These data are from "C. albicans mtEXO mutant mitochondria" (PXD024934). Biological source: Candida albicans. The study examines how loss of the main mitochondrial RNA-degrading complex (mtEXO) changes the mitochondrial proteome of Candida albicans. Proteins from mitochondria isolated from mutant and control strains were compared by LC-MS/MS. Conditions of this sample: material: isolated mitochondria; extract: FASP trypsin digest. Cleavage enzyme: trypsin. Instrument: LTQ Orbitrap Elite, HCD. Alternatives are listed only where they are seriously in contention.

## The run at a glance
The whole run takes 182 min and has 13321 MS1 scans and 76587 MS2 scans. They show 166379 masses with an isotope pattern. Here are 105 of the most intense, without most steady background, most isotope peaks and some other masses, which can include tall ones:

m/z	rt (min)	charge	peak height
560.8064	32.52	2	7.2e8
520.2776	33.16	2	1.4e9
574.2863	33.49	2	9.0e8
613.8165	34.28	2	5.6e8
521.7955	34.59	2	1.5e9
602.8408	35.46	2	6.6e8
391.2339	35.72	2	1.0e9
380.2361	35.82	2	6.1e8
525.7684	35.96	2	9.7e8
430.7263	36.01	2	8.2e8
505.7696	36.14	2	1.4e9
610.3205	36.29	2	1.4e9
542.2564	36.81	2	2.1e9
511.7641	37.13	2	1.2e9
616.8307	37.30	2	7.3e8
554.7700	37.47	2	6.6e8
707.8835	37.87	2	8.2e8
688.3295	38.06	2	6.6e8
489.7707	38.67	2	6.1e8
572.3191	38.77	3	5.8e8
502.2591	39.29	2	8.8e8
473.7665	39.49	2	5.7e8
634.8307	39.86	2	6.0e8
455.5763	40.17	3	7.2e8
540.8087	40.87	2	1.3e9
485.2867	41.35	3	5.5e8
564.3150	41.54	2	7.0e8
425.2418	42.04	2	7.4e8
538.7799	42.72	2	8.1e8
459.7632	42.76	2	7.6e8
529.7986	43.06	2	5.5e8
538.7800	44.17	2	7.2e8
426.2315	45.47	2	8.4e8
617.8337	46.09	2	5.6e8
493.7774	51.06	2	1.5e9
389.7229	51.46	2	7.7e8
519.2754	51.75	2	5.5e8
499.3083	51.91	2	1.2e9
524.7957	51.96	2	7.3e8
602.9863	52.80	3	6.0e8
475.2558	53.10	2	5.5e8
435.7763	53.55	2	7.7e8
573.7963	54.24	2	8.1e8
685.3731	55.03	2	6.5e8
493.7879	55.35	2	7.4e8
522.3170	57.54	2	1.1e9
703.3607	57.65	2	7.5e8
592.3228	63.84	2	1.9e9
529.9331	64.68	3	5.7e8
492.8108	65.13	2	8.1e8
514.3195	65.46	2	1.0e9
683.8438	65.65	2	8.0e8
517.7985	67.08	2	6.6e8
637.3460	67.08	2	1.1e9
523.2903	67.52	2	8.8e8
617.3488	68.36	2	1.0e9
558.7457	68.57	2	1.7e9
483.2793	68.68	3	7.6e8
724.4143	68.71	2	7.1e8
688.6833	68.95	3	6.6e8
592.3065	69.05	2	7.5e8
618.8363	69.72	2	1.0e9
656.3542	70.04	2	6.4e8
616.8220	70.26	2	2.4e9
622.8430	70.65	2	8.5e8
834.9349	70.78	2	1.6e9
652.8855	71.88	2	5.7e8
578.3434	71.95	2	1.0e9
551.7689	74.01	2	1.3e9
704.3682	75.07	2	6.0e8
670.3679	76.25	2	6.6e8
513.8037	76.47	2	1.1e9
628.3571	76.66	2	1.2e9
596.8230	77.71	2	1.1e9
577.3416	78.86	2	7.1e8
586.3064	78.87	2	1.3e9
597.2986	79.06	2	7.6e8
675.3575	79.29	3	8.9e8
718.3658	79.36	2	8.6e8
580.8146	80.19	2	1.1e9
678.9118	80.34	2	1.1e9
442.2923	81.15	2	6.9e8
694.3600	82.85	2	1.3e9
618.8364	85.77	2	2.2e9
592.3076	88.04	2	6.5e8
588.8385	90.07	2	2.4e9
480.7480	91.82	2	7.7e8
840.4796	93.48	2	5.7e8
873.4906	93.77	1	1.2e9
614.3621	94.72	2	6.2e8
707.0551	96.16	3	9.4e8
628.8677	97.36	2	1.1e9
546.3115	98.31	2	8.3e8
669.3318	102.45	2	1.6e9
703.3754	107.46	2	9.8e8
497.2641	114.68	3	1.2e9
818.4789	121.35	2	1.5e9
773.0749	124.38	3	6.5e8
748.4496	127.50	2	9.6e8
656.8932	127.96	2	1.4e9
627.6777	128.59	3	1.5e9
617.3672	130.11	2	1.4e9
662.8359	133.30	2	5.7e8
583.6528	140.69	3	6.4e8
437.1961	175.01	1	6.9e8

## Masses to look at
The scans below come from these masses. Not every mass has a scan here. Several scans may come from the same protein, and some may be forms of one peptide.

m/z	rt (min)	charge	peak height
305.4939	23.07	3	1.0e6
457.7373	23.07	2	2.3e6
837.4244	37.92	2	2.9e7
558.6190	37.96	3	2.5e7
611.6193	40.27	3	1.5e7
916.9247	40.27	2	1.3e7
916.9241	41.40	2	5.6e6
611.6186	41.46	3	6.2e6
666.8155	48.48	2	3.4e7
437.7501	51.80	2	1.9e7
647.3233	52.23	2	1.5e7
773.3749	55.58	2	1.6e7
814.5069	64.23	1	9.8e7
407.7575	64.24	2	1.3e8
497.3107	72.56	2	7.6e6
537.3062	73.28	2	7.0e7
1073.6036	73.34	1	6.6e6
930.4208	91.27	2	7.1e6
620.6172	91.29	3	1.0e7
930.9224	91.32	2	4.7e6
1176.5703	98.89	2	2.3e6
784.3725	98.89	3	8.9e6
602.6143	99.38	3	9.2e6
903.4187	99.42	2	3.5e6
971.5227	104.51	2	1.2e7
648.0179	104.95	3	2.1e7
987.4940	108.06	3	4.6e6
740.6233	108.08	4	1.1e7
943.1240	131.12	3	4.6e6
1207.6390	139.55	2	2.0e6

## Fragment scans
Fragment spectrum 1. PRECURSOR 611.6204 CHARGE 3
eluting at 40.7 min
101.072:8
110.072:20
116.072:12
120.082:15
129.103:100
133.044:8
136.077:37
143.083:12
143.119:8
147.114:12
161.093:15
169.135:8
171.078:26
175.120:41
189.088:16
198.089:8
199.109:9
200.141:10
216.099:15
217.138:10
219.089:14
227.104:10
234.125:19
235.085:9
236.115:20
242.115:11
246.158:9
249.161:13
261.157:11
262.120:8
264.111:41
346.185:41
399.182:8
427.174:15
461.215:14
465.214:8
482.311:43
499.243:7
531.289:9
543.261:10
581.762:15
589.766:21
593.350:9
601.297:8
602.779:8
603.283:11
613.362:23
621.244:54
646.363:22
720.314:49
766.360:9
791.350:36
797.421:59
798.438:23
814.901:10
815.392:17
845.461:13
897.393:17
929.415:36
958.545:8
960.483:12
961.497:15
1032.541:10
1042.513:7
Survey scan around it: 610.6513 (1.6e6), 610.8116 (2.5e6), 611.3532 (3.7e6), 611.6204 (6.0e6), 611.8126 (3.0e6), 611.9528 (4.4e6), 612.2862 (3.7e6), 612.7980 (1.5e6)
Marked peaks:
- 175.120: y1 +R
- 346.185: y3 +GN
- 461.215: y4 +D
- 621.244: y5 +C(cam)
- 720.314: y6 +V
- 791.350: y7 +A
- 929.415: b8
- 465.214: b8^2+
- 399.182: b7-H2O^2+
- 249.161: a2
- 101.072: immonium Q
- 110.072: immonium H
- 133.044: immonium C(cam)
- 136.077: immonium Y
Peptide call: YLSHEQGNIAVC(cam)DGNR, 90%
From: Zinc finger CHCC-type domain-containing protein (CAALFM_C208650WA, Q59Y38)

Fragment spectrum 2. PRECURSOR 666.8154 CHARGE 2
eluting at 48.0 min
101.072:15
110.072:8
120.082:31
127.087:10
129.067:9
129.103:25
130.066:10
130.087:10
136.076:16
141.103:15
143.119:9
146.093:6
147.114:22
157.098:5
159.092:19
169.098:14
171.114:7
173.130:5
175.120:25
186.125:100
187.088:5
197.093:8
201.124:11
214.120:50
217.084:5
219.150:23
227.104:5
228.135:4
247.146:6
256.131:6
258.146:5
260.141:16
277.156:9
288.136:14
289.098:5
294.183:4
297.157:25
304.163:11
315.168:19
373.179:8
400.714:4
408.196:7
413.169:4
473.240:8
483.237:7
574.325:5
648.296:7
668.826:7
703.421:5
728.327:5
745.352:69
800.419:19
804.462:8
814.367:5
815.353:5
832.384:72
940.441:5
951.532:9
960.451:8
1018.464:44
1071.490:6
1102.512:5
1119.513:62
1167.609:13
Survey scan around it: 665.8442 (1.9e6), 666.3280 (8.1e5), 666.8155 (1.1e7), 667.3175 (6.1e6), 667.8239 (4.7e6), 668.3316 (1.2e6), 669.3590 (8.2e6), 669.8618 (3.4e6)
Marked peaks:
- 175.120: y1 +R
- 304.163: y2 +E
- 648.296: y5 +SQE
- 745.352: y6 +P
- 373.179: y6^2+
- 832.384: y7 +S
- 1018.464: y8 +W
- 1119.513: y9 +T
- 214.120: b2 +NV
- 315.168: b3 +T
- 728.327: y6-NH3
- 814.367: y7-H2O
- 815.353: y7-NH3
- 197.093: b2-NH3
- 297.157: b3-H2O
- 483.237: b4-H2O
- 186.125: a2
- 173.130: internal-VT-CO
- 201.124: internal-VT
- 260.141: internal-TW-CO
- 288.136: internal-TW
- 101.072: immonium Q
- 159.092: immonium W
Peptide call: NVTWSPSQEER, 99%
From: Zinc finger CHCC-type domain-containing protein (CAALFM_C208650WA, Q59Y38)

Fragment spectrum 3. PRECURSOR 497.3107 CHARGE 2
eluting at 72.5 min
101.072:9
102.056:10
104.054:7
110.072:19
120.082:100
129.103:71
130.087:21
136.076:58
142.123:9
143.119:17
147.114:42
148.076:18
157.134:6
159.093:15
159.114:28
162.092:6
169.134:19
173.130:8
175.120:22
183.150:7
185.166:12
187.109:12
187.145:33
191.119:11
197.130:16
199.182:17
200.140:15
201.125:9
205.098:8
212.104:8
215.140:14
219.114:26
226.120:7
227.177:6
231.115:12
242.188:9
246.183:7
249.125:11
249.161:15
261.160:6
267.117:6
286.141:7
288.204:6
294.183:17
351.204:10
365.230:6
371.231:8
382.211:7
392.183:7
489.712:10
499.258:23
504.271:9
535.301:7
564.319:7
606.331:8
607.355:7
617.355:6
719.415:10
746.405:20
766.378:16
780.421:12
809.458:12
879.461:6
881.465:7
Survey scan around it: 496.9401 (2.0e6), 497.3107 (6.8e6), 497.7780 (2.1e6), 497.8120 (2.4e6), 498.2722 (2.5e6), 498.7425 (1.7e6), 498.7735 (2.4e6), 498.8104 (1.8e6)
Marked peaks: -
Peptide call: unidentified

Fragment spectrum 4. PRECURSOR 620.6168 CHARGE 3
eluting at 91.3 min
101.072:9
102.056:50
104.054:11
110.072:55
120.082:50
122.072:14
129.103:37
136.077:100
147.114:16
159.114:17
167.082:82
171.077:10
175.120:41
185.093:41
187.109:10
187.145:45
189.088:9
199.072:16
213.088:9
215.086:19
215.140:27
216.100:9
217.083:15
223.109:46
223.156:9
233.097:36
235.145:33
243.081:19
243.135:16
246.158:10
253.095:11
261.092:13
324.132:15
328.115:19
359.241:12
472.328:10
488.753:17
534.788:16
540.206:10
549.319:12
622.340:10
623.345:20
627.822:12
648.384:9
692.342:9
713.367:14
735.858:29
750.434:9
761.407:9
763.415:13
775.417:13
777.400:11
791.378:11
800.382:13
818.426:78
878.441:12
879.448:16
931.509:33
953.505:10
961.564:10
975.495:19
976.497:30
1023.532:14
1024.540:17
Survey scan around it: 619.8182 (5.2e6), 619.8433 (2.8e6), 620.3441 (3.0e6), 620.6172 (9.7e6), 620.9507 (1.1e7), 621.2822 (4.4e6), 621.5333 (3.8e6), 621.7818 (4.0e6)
Marked peaks:
- 175.120: y1 +R
- 246.158: y2 +A
- 359.241: y3 +L
- 472.328: y4 +L
- 761.407: y6 +C(cam)E
- 818.426: y7 +G
- 931.509: y8 +I
- 534.788: y9^2+ +H
- 627.822: y11^2+ +AD
- 692.342: y12^2+ +E
- 735.858: y13^2+ +S
- 800.382: y14^2+ +E
- 261.092: b2 +EM
- 791.378: y14-H2O^2+
- 243.081: b2-H2O
- 102.056: a1
- 233.097: a2
- 324.132: internal-ADH
- 104.054: immonium M
- 110.072: immonium H
Peptide call: EMESEADHIGC(cam)ELLAR, 99%
From: Mitochondrial metalloendopeptidase OMA1 (OMA1, Q5A663)

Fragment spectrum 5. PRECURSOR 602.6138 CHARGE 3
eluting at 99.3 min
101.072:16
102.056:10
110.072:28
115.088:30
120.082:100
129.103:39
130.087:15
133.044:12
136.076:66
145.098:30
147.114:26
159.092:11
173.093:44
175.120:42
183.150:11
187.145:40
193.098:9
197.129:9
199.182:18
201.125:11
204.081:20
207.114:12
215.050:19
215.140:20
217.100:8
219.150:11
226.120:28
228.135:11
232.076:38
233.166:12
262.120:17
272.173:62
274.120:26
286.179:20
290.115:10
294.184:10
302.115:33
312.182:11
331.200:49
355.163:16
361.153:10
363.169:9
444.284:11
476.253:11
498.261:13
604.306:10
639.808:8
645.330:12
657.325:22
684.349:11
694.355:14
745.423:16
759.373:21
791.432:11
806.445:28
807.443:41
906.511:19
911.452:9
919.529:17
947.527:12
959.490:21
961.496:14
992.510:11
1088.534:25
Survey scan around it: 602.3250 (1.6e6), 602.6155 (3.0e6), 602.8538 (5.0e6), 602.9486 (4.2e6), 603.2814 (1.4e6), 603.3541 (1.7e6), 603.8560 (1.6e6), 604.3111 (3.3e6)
Marked peaks:
- 175.120: y1 +R
- 312.182: y2 +H
- 498.261: y3 +W
- 645.330: y4 +F
- 759.373: y5 +N
- 959.490: y7 +SI
- 1088.534: y8 +E
- 657.325: y10^2+ +PQ
- 232.076: b2 +AC(cam)
- 204.081: a2
- 355.163: internal-PQE
- 101.072: immonium Q
- 102.056: immonium E
- 110.072: immonium H
- 120.082: immonium F
- 133.044: immonium C(cam)
- 159.092: immonium W
Peptide call: AC(cam)FNPQESINFWHR, 99%
From: Mitochondrial metalloendopeptidase OMA1 (OMA1, Q5A663)
Probable second peptide in the scan: TAIITFNIPSK/2 at m/z 602.85, with y1 147.114, b2 173.093, b3 286.179, y3 331.200, y4 444.284, y7 806.445, y8 919.529

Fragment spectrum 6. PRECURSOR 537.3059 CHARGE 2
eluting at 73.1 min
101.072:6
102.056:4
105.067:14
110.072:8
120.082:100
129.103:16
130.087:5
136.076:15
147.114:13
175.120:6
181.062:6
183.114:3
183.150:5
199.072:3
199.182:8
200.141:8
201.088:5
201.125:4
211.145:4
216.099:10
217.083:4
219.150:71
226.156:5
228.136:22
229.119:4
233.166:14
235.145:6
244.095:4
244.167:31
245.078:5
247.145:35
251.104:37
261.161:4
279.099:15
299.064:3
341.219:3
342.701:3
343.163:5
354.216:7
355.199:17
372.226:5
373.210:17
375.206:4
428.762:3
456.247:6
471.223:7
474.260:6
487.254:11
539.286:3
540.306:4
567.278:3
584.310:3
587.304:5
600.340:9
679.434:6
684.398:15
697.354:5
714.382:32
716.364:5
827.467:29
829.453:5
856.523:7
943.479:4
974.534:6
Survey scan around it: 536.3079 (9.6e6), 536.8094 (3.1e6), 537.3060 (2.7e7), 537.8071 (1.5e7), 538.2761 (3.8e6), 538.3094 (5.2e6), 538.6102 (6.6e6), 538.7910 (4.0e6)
Marked peaks:
- 147.114: y1 +K
- 244.167: y2 +P
- 372.226: y3 +Q
- 487.254: y4 +D
- 600.340: y5 +L
- 714.382: y6 +N
- 827.467: y7 +I
- 974.534: y8 +F
- 247.145: b2 +VF
- 129.103: y1-H2O
- 130.087: y1-NH3
- 226.156: y2-H2O
- 354.216: y3-H2O
- 355.199: y3-NH3
- 697.354: y6-NH3
- 219.150: a2
- 200.141: internal-IN-CO
- 201.125: internal-LD-CO
- 216.099: internal-DQ-CO
- 228.136: internal-IN
- 229.119: internal-LD
- 233.166: internal-FI-CO
- 244.095: internal-DQ
- 261.161: internal-FI
- 341.219: internal-INL
- 343.163: internal-NLD
- 375.206: internal-FIN
- 456.247: internal-INLD
- 471.223: internal-NLDQ
- 101.072: immonium Q
- 120.082: immonium F
Peptide call: VFINLDQPK, 99%
From: Zinc finger CHCC-type domain-containing protein (CAALFM_C208650WA, Q59Y38)

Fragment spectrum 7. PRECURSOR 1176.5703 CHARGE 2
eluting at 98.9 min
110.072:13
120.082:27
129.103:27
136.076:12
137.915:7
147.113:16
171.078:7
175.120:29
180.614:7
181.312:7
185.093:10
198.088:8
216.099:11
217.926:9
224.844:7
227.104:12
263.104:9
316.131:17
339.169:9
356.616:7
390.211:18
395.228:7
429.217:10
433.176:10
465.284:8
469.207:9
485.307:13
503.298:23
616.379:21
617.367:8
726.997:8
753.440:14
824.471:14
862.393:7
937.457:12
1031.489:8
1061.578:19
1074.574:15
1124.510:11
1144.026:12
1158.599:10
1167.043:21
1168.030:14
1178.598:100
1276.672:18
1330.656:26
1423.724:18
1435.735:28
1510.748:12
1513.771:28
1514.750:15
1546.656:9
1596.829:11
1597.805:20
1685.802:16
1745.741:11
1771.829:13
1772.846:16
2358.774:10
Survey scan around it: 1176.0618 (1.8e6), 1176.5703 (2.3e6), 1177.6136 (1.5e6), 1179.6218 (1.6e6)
Marked peaks:
- 175.120: y1 +R
- 390.211: y3 +TN
- 503.298: y4 +L
- 616.379: y5 +L
- 753.440: y6 +H
- 824.471: y7 +A
- 1074.574: y9 +SY
- 1276.672: y11 +TT
- 1423.724: y12 +F
- 1597.805: y14 +SS
- 263.104: b2 +FD
- 1031.489: b19^2+
- 1158.599: y10-NH3
- 1167.043: prec-NH3^2+
- 465.284: internal-HLLT
- 110.072: immonium H
- 120.082: immonium F
- 136.076: immonium Y
Peptide call: FDNTTSSSSFTTSYAHLLTNR picked at isotope +2, 85%
From: Mitochondrial metalloendopeptidase OMA1 (OMA1, Q5A663)

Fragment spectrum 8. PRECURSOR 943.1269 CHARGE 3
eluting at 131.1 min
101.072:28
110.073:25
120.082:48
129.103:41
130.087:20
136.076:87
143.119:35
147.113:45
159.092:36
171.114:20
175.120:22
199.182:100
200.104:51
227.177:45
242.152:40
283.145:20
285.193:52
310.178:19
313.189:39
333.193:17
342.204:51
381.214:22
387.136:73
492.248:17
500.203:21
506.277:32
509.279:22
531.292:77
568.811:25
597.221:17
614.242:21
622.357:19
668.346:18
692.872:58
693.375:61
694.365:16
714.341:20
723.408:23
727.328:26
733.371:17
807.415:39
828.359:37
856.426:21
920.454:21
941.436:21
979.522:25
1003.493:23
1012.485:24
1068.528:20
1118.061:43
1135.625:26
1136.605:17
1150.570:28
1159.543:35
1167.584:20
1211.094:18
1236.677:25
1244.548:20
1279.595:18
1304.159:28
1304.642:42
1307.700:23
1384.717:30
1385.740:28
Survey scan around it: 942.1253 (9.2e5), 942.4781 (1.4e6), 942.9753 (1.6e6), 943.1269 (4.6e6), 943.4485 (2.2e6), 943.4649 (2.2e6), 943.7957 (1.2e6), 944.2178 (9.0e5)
Marked peaks:
- 175.120: y1 +R
- 531.292: y5
- 668.346: y6 +H
- 856.426: y8 +ST
- 1003.493: y9 +F
- 1150.570: y10 +F
- 200.104: b3 +AAG
- 313.189: b4 +I
- 285.193: a4
- 242.152: internal-AGI
- 492.248: internal-YLNT
- 101.072: immonium Q
- 110.073: immonium H
- 120.082: immonium F
- 136.076: immonium Y
- 159.092: immonium W
Peptide call: AAGIVSQEGGYLNTWEFFSTHPATSR picked at isotope +1, 85%
From: Mitochondrial metalloendopeptidase OMA1 (OMA1, Q5A663)

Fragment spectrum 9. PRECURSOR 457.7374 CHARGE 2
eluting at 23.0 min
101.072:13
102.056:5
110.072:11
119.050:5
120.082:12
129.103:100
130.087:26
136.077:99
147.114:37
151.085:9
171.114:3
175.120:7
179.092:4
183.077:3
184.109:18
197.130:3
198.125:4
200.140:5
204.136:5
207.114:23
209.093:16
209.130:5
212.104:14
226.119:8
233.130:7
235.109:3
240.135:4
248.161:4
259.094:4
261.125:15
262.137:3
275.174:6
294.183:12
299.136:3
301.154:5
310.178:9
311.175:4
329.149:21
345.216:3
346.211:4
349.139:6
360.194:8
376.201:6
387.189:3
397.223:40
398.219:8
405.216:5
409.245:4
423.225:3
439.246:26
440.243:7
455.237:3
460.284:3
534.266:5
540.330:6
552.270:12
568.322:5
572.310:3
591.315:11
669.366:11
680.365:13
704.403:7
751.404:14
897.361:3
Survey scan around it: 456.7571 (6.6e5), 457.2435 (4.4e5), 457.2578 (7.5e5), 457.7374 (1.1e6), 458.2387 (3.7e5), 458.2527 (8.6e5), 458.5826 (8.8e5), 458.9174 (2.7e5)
Marked peaks:
- 147.114: y1 +K
- 294.183: y2 +F
- 423.225: y3 +E
- 552.270: y4 +E
- 680.365: y5 +K
- 751.404: y6 +A
- 376.201: y6^2+
- 235.109: b2 +YA
- 129.103: y1-H2O
- 130.087: y1-NH3
- 405.216: y3-H2O
- 207.114: a2
- 387.189: internal-KEE
- 102.056: immonium E
- 120.082: immonium F
- 136.077: immonium Y
Peptide call: YAKEEFK, 99%
From: Zinc finger CHCC-type domain-containing protein (CAALFM_C208650WA, Q59Y38)

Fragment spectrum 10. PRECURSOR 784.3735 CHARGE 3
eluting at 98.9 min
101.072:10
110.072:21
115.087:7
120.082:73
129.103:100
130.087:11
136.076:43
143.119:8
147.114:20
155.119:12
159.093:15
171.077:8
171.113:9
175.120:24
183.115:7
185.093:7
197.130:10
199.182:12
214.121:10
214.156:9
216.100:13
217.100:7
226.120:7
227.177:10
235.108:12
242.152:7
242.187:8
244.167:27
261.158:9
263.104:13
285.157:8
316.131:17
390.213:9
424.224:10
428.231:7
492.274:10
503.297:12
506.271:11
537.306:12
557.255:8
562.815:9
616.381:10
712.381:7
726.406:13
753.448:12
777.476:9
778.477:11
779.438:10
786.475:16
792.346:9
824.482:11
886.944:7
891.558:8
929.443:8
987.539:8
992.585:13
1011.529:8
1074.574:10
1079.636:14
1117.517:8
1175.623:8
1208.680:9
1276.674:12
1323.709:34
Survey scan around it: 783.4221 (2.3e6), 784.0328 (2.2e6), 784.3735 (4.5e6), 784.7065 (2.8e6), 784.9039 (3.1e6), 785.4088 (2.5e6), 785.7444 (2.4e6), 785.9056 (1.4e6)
Marked peaks:
- 175.120: y1 +R
- 390.213: y3 +TN
- 503.297: y4 +L
- 616.381: y5 +L
- 753.448: y6 +H
- 824.482: y7 +A
- 987.539: y8 +Y
- 1074.574: y9 +S
- 1175.623: y10 +T
- 1276.674: y11 +T
- 712.381: y12^2+ +F
- 263.104: b2 +FD
- 235.108: a2
- 110.072: immonium H
- 120.082: immonium F
- 136.076: immonium Y
Peptide call: FDNTTSSSSFTTSYAHLLTNR picked at isotope +1, 95%
From: Mitochondrial metalloendopeptidase OMA1 (OMA1, Q5A663)

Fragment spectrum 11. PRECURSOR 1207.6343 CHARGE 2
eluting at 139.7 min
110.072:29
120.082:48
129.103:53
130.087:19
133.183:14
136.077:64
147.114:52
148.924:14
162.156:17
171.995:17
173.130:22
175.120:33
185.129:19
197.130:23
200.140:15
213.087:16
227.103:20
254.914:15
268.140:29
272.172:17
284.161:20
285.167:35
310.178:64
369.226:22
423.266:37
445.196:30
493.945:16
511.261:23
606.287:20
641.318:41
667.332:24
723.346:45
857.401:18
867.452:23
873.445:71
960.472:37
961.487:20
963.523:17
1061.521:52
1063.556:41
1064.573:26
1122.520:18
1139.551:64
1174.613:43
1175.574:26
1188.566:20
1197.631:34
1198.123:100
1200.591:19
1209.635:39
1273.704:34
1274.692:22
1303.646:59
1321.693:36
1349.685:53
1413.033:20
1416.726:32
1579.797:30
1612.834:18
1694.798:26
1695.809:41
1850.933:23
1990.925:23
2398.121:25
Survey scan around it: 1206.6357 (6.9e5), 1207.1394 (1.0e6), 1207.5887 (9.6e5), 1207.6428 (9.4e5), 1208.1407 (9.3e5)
Marked peaks: -
Peptide call: no confident match

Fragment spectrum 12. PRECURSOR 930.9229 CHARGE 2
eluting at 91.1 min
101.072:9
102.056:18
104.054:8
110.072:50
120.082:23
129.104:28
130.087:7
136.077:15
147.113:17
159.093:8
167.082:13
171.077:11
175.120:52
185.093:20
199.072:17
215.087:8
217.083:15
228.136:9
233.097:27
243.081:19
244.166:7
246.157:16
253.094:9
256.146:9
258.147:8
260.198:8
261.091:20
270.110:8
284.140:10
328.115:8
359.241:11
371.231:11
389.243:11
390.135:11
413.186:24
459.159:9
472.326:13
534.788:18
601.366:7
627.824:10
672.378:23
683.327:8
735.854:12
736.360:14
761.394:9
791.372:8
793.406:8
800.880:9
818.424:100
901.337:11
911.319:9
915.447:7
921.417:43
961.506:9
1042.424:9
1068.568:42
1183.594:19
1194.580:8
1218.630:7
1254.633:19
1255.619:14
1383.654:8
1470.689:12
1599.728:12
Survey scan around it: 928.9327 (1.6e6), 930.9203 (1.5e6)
Marked peaks:
- 175.120: y1 +R
- 246.157: y2 +A
- 359.241: y3 +L
- 472.326: y4 +L
- 601.366: y5 +E
- 761.394: y6 +C(cam)
- 818.424: y7 +G
- 1068.568: y9 +HI
- 534.788: y9^2+
- 1183.594: y10 +D
- 1254.633: y11 +A
- 627.824: y11^2+
- 1383.654: y12 +E
- 1470.689: y13 +S
- 735.854: y13^2+
- 1599.728: y14 +E
- 261.091: b2 +EM
- 390.135: b3 +E
- 1042.424: b9
- 683.327: y12-H2O^2+
- 791.372: y14-H2O^2+
- 243.081: b2-H2O
- 459.159: b4-H2O
- 911.319: b8-H2O
- 102.056: a1
- 233.097: a2
- 921.417: prec-H2O^2+
- 199.072: internal-ES-H2O
- 217.083: internal-ES
- 253.094: internal-DH
- 104.054: immonium M
- 110.072: immonium H
- 736.360: y13^2+ isotope
Peptide call: EMESEADHIGC(cam)ELLAR picked at isotope +1, 99%
From: Mitochondrial metalloendopeptidase OMA1 (OMA1, Q5A663)

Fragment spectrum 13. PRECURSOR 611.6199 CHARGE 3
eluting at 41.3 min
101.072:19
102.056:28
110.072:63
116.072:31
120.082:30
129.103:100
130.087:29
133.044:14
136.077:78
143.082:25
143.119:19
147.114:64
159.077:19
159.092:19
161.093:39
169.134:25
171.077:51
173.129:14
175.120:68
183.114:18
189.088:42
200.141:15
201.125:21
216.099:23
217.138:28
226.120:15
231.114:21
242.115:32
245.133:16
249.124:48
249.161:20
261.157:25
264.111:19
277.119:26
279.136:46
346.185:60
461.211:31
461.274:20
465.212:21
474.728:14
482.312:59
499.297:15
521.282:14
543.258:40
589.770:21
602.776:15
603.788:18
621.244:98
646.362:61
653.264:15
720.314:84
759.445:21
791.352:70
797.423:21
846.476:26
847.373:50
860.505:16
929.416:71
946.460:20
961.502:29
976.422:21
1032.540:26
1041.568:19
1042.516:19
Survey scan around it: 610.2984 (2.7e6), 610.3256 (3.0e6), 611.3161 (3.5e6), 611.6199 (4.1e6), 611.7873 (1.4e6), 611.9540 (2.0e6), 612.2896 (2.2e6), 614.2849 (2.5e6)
Same precursor as scan 1. Recurring here: that scan's b8, b8^2+, y1, y3, y4, y5, y6 and y7.
Marked peaks:
- 175.120: y1 +R
- 346.185: y3 +GN
- 461.211: y4 +D
- 621.244: y5 +C(cam)
- 720.314: y6 +V
- 791.352: y7 +A
- 929.416: b8
- 465.212: b8^2+
- 249.161: a2
- 101.072: immonium Q
- 102.056: immonium E
- 110.072: immonium H
- 133.044: immonium C(cam)
- 136.077: immonium Y
Peptide call: YLSHEQGNIAVC(cam)DGNR, 90%
From: Zinc finger CHCC-type domain-containing protein (CAALFM_C208650WA, Q59Y38)

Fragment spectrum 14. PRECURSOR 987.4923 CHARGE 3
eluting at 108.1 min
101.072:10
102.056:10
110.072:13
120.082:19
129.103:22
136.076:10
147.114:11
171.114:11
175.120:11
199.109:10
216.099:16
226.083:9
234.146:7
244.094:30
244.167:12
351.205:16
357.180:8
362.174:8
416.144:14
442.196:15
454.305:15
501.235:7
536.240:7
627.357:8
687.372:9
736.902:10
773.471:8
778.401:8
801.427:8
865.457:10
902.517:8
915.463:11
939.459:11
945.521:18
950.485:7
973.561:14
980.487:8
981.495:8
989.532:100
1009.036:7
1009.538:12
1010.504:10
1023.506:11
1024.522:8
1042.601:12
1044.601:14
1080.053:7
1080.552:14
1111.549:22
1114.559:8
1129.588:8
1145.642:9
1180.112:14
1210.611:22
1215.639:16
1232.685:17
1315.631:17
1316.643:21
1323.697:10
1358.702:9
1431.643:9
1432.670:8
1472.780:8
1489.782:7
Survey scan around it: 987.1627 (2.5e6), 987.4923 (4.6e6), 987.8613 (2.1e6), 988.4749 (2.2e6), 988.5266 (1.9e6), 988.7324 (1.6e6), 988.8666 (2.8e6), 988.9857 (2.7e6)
Marked peaks:
- 147.114: y1 +K
- 234.146: y2 +S
- 778.401: y7
- 915.463: y8 +H
- 1114.559: y10 +AQ
- 1023.506: y18^2+
- 1080.053: y19^2+ +L
- 1129.588: y20^2+ +V
- 1180.112: y21^2+ +T
- 1215.639: y22^2+ +A
- 244.094: b2 +NE
- 416.144: b4 +DG
- 129.103: y1-H2O
- 1210.611: y11-NH3
- 226.083: b2-H2O
- 216.099: a2
- 357.180: internal-DGLA
- 101.072: immonium Q
- 102.056: immonium E
- 110.072: immonium H
- 1080.552: y19^2+ isotope
Peptide call: NEDGLATVLSHELSHQLAQHSSEQLSK picked at isotope +2, 90%
From: Mitochondrial metalloendopeptidase OMA1 (OMA1, Q5A663)

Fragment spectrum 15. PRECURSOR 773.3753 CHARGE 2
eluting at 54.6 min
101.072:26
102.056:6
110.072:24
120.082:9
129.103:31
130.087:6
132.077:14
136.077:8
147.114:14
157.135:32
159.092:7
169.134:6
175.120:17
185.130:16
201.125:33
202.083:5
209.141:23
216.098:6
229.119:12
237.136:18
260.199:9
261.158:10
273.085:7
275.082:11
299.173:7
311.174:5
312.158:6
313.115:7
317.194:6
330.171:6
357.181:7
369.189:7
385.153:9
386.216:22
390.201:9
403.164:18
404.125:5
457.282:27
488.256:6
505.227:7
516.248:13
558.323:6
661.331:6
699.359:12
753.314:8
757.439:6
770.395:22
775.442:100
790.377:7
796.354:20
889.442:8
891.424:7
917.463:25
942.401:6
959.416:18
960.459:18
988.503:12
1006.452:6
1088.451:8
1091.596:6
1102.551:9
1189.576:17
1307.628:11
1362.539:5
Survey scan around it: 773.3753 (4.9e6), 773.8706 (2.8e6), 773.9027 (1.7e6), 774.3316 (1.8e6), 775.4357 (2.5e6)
Marked peaks:
- 175.120: y1 +R
- 386.216: y3 +PN
- 699.359: y6 +NQA
- 770.395: y7 +A
- 917.463: y8 +F
- 988.503: y9 +A
- 1102.551: y10 +N
- 1189.576: y11 +S
- 229.119: b2 +DL
- 357.181: b3 +Q
- 369.189: y3-NH3
- 201.125: a2
- 101.072: immonium Q
- 120.082: immonium F
Peptide call: DLQSNAFANQAPNR, 99%
From: Zinc finger CHCC-type domain-containing protein (CAALFM_C208650WA, Q59Y38)

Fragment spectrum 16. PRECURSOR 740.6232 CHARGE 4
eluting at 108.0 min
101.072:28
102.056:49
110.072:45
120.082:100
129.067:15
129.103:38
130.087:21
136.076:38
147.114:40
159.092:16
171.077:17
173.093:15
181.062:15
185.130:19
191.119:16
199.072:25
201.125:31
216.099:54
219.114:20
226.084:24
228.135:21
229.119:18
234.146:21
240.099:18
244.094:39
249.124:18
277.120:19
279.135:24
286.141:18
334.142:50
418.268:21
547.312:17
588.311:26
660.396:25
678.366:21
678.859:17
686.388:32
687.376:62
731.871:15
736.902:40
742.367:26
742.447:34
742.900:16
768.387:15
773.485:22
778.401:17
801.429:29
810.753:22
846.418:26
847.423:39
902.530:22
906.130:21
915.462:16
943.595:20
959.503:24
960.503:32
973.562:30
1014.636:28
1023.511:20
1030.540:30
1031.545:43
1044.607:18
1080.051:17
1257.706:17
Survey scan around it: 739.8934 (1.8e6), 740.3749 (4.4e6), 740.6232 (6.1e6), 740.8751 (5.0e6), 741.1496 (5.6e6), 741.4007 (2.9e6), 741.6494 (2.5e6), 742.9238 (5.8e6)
Marked peaks:
- 147.114: y1 +K
- 234.146: y2 +S
- 778.401: y7
- 915.462: y8 +H
- 1023.511: y18^2+
- 1080.051: y19^2+ +L
- 810.753: y22^3+ +ATV
- 244.094: b2 +NE
- 129.103: y1-H2O
- 130.087: y1-NH3
- 226.084: b2-H2O
- 216.099: a2
- 101.072: immonium Q
- 102.056: immonium E
- 110.072: immonium H
Peptide call: NEDGLATVLSHELSHQLAQHSSEQLSK picked at isotope +1, 90%
From: Mitochondrial metalloendopeptidase OMA1 (OMA1, Q5A663)

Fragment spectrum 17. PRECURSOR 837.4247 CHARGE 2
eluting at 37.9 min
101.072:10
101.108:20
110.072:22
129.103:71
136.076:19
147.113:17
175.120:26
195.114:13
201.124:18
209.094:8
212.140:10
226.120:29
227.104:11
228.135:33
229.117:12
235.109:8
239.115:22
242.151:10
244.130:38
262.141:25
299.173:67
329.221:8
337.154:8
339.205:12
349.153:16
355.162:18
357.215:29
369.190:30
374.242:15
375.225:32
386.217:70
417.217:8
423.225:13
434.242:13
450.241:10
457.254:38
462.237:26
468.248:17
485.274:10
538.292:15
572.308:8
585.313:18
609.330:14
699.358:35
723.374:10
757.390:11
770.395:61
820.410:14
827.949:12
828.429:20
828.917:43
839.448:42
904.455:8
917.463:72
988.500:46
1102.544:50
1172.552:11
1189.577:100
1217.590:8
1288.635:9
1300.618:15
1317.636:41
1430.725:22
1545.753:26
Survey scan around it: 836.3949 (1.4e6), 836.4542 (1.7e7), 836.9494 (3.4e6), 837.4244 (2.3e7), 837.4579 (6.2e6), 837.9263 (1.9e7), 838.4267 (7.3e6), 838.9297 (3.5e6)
Relative to scan 15, this peptide measures about 128.10 Da heavier. The peaks in common include that scan's y1, y3, y6, y7, y8, y9, y10 and y11. Shifted by that mass: scan 15's b2 to 357.215 (b3 here), b3 to 485.274 (b4 here).
Marked peaks:
- 175.120: y1 +R
- 386.217: y3 +PN
- 457.254: y4 +A
- 585.313: y5 +Q
- 699.358: y6 +N
- 770.395: y7 +A
- 917.463: y8 +F
- 988.500: y9 +A
- 1102.544: y10 +N
- 1189.577: y11 +S
- 1317.636: y12 +Q
- 1430.725: y13 +L
- 1545.753: y14 +D
- 244.130: b2 +KD
- 357.215: b3 +L
- 485.274: b4 +Q
- 572.308: b5 +S
- 757.390: b7 +NA
- 904.455: b8 +F
- 1217.590: b11 +ANQ
- 1288.635: b12 +A
- 369.190: y3-NH3
- 1172.552: y11-NH3
- 1300.618: y12-NH3
- 226.120: b2-H2O
- 227.104: b2-NH3
- 339.205: b3-H2O
- 468.248: b4-NH3
- 101.108: a1
- 329.221: a3
- 828.917: prec-NH3^2+
- 201.124: internal-DL-CO
- 229.117: internal-DL
- 242.151: internal-LQ
- 101.072: immonium Q
Peptide call: KDLQSNAFANQAPNR, 99%
From: Zinc finger CHCC-type domain-containing protein (CAALFM_C208650WA, Q59Y38)

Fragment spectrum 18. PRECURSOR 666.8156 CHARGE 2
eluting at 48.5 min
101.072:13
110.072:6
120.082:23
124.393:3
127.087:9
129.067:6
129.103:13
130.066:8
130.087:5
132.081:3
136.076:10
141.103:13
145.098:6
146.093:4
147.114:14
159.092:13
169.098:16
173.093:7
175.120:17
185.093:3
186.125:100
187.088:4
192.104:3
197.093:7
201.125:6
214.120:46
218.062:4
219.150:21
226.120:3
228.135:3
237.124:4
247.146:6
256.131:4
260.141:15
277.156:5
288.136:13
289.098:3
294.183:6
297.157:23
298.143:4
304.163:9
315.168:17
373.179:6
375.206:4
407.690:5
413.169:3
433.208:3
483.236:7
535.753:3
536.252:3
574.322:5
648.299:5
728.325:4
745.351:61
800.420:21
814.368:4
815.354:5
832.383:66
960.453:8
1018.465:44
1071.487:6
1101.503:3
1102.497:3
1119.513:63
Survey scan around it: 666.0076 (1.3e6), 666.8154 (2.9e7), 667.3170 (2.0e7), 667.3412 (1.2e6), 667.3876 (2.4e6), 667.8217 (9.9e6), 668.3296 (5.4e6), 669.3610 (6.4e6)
The same precursor as scan 2. Shared peaks include that scan's y1, y2, y5, y6, y6^2+, y7, y8 and y9.
Marked peaks:
- 175.120: y1 +R
- 304.163: y2 +E
- 433.208: y3 +E
- 648.299: y5 +SQ
- 745.351: y6 +P
- 373.179: y6^2+
- 832.383: y7 +S
- 1018.465: y8 +W
- 1119.513: y9 +T
- 214.120: b2 +NV
- 315.168: b3 +T
- 728.325: y6-NH3
- 814.368: y7-H2O
- 815.354: y7-NH3
- 407.690: y7-H2O^2+
- 1101.503: y9-H2O
- 197.093: b2-NH3
- 297.157: b3-H2O
- 298.143: b3-NH3
- 483.236: b4-H2O
- 186.125: a2
- 185.093: internal-SP
- 201.125: internal-VT
- 260.141: internal-TW-CO
- 288.136: internal-TW
- 101.072: immonium Q
- 159.092: immonium W
- 1102.497: y9-H2O isotope
Peptide call: NVTWSPSQEER, 99%
From: Zinc finger CHCC-type domain-containing protein (CAALFM_C208650WA, Q59Y38)

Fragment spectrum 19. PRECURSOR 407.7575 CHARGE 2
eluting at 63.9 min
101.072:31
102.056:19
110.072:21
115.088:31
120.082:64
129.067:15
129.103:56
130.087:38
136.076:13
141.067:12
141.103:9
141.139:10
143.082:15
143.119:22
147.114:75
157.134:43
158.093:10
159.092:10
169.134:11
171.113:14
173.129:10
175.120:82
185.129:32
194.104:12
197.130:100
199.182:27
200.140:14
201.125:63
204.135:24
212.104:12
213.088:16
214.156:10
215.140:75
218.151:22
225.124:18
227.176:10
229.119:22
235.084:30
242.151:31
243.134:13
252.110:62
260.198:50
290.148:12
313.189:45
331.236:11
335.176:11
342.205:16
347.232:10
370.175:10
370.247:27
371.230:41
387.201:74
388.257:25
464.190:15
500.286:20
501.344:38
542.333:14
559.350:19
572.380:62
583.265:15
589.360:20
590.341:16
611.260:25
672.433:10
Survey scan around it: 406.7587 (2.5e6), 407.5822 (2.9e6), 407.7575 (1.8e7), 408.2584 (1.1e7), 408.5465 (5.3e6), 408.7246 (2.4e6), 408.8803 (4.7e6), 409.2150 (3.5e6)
Marked peaks:
- 147.114: y1 +K
- 260.198: y2 +I
- 388.257: y3 +Q
- 501.344: y4 +L
- 572.380: y5 +A
- 243.134: b2 +EL
- 129.103: y1-H2O
- 130.087: y1-NH3
- 370.247: y3-H2O
- 371.230: y3-NH3
- 225.124: b2-H2O
- 102.056: a1
- 215.140: a2
- 313.189: internal-ALQ
- 101.072: immonium Q
Peptide call: ELALQIK, 85%
From: ATP-dependent RNA helicase eIF4A (TIF1, P87206) (or a close relative)

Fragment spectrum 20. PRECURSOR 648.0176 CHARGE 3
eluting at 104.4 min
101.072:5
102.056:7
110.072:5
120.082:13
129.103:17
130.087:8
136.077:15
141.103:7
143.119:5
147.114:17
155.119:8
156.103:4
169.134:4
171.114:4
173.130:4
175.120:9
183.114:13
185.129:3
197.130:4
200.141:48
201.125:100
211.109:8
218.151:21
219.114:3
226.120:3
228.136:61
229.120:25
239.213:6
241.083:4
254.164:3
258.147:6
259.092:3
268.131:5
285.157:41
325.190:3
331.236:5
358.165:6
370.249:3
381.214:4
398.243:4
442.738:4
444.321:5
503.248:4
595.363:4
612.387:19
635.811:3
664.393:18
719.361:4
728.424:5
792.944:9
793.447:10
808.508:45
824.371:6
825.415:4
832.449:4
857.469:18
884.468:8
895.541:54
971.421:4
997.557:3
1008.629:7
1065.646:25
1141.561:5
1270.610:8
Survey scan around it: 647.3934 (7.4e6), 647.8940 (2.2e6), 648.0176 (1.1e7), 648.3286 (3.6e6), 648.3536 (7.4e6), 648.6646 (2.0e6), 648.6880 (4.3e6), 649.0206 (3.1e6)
Marked peaks:
- 147.114: y1 +K
- 218.151: y2 +A
- 331.236: y3 +I
- 444.321: y4 +L
- 664.393: y12^2+
- 728.424: y13^2+ +Q
- 792.944: y14^2+ +E
- 857.469: y15^2+ +E
- 229.120: b2 +DL
- 358.165: b3 +E
- 1270.610: b11
- 635.811: b11^2+
- 129.103: y1-H2O
- 130.087: y1-NH3
- 200.141: y2-H2O
- 211.109: b2-H2O
- 201.125: a2
- 101.072: immonium Q
- 102.056: immonium E
- 136.077: immonium Y
- 793.447: y14^2+ isotope
Peptide call: DLEEQPRPYAAIDLIAK, 99%
From: Zinc finger CHCC-type domain-containing protein (CAALFM_C208650WA, Q59Y38)
Probable second peptide in the scan: NLGISPVPINLR/2 at m/z 646.89, with y1 175.120, b2 228.136, b3 285.157, b4 398.243, y5 612.387, y7 808.508, y8 895.541, y9 1008.629, y10 1065.646

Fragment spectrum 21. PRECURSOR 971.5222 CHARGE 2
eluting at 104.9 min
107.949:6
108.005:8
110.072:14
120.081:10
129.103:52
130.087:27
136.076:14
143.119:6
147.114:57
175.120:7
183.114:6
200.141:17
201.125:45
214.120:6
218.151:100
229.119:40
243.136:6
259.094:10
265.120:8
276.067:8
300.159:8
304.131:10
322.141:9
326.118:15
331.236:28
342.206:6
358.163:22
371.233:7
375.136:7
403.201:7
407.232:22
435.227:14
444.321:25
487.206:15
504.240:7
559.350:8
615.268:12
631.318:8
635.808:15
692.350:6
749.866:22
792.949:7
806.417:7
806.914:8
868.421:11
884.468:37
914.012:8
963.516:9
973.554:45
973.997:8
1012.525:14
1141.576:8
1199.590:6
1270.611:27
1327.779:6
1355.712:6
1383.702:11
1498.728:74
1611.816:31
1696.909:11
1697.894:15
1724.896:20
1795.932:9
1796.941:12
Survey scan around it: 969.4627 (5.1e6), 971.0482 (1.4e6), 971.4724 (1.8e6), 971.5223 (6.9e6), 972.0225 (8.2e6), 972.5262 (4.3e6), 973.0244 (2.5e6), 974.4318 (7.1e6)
Same neutral mass as scan 20, at another charge and at about the same time. The peaks in common include that scan's b3, b11, b11^2+, y1, y2, y3, y4 and y14^2+.
Marked peaks:
- 147.114: y1 +K
- 218.151: y2 +A
- 331.236: y3 +I
- 444.321: y4 +L
- 559.350: y5 +D
- 1327.779: y12
- 792.949: y14^2+ +EQ
- 914.012: y16^2+ +LE
- 229.119: b2 +DL
- 358.163: b3 +E
- 487.206: b4 +E
- 615.268: b5 +Q
- 868.421: b7 +PR
- 1270.611: b11
- 635.808: b11^2+
- 1383.702: b12 +I
- 692.350: b12^2+
- 1498.728: b13 +D
- 749.866: b13^2+
- 1611.816: b14 +L
- 806.417: b14^2+
- 1724.896: b15 +I
- 1795.932: b16 +A
- 129.103: y1-H2O
- 130.087: y1-NH3
- 200.141: y2-H2O
- 1696.909: y15-NH3
- 201.125: a2
- 1355.712: a12
- 243.136: internal-LE
- 259.094: internal-EE
- 300.159: internal-AID
- 342.206: internal-IDL
- 403.201: internal-PYAA
- 136.076: immonium Y
- 806.914: b14^2+ isotope
- 1796.941: b16 isotope
Peptide call: DLEEQPRPYAAIDLIAK, 99%
From: Zinc finger CHCC-type domain-containing protein (CAALFM_C208650WA, Q59Y38)

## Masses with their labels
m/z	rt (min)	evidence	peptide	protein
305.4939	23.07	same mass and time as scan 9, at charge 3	YAKEEFK	Zinc finger CHCC-type domain-containing protein (Q59Y38)
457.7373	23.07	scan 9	YAKEEFK	Zinc finger CHCC-type domain-containing protein (Q59Y38)
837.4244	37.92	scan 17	KDLQSNAFANQAPNR	Zinc finger CHCC-type domain-containing protein (Q59Y38)
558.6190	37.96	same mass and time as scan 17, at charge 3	KDLQSNAFANQAPNR	Zinc finger CHCC-type domain-containing protein (Q59Y38)
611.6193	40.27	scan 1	YLSHEQGNIAVC(cam)DGNR	Zinc finger CHCC-type domain-containing protein (Q59Y38)
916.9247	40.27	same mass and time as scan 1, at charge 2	YLSHEQGNIAVC(cam)DGNR	Zinc finger CHCC-type domain-containing protein (Q59Y38)
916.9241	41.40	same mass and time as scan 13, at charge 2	YLSHEQGNIAVC(cam)DGNR	Zinc finger CHCC-type domain-containing protein (Q59Y38)
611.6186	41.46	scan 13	YLSHEQGNIAVC(cam)DGNR	Zinc finger CHCC-type domain-containing protein (Q59Y38)
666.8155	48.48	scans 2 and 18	NVTWSPSQEER	Zinc finger CHCC-type domain-containing protein (Q59Y38)
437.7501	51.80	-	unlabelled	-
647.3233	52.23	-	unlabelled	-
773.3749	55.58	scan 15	DLQSNAFANQAPNR	Zinc finger CHCC-type domain-containing protein (Q59Y38)
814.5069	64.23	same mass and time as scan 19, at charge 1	ELALQIK	TIF1 (or a close relative)
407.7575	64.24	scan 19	ELALQIK	TIF1 (or a close relative)
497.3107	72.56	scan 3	unlabelled	-
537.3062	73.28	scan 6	VFINLDQPK	Zinc finger CHCC-type domain-containing protein (Q59Y38)
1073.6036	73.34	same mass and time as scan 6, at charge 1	VFINLDQPK	Zinc finger CHCC-type domain-containing protein (Q59Y38)
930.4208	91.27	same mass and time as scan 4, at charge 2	EMESEADHIGC(cam)ELLAR	OMA1
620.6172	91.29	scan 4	EMESEADHIGC(cam)ELLAR	OMA1
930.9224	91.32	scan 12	EMESEADHIGC(cam)ELLAR picked at isotope +1	OMA1
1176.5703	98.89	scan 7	FDNTTSSSSFTTSYAHLLTNR picked at isotope +2	OMA1
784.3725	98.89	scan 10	FDNTTSSSSFTTSYAHLLTNR picked at isotope +1	OMA1
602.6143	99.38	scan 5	AC(cam)FNPQESINFWHR	OMA1
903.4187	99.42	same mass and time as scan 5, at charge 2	AC(cam)FNPQESINFWHR	OMA1
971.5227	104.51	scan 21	DLEEQPRPYAAIDLIAK	Zinc finger CHCC-type domain-containing protein (Q59Y38)
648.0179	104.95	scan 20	DLEEQPRPYAAIDLIAK	Zinc finger CHCC-type domain-containing protein (Q59Y38)
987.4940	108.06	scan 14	NEDGLATVLSHELSHQLAQHSSEQLSK picked at isotope +2	OMA1
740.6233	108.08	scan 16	NEDGLATVLSHELSHQLAQHSSEQLSK picked at isotope +1	OMA1
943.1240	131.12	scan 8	AAGIVSQEGGYLNTWEFFSTHPATSR picked at isotope +1	OMA1
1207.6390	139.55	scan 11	unlabelled	-

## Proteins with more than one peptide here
- Scans 1, 2, 6, 9, 13, 15, 17, 18, 20 and 21: 7 peptides of Zinc finger CHCC-type domain-containing protein (CAALFM_C208650WA, Q59Y38). These scans cover residues 38-63, 78-94, 99-114, 124-132 and 143-149 of its 157 residues.
- Scans 4, 5, 7, 8, 10, 12, 14 and 16: 5 peptides of Mitochondrial metalloendopeptidase OMA1 (OMA1, Q5A663). These scans cover residues 22-42, 175-201, 237-266 and 274-299 of its 336 residues.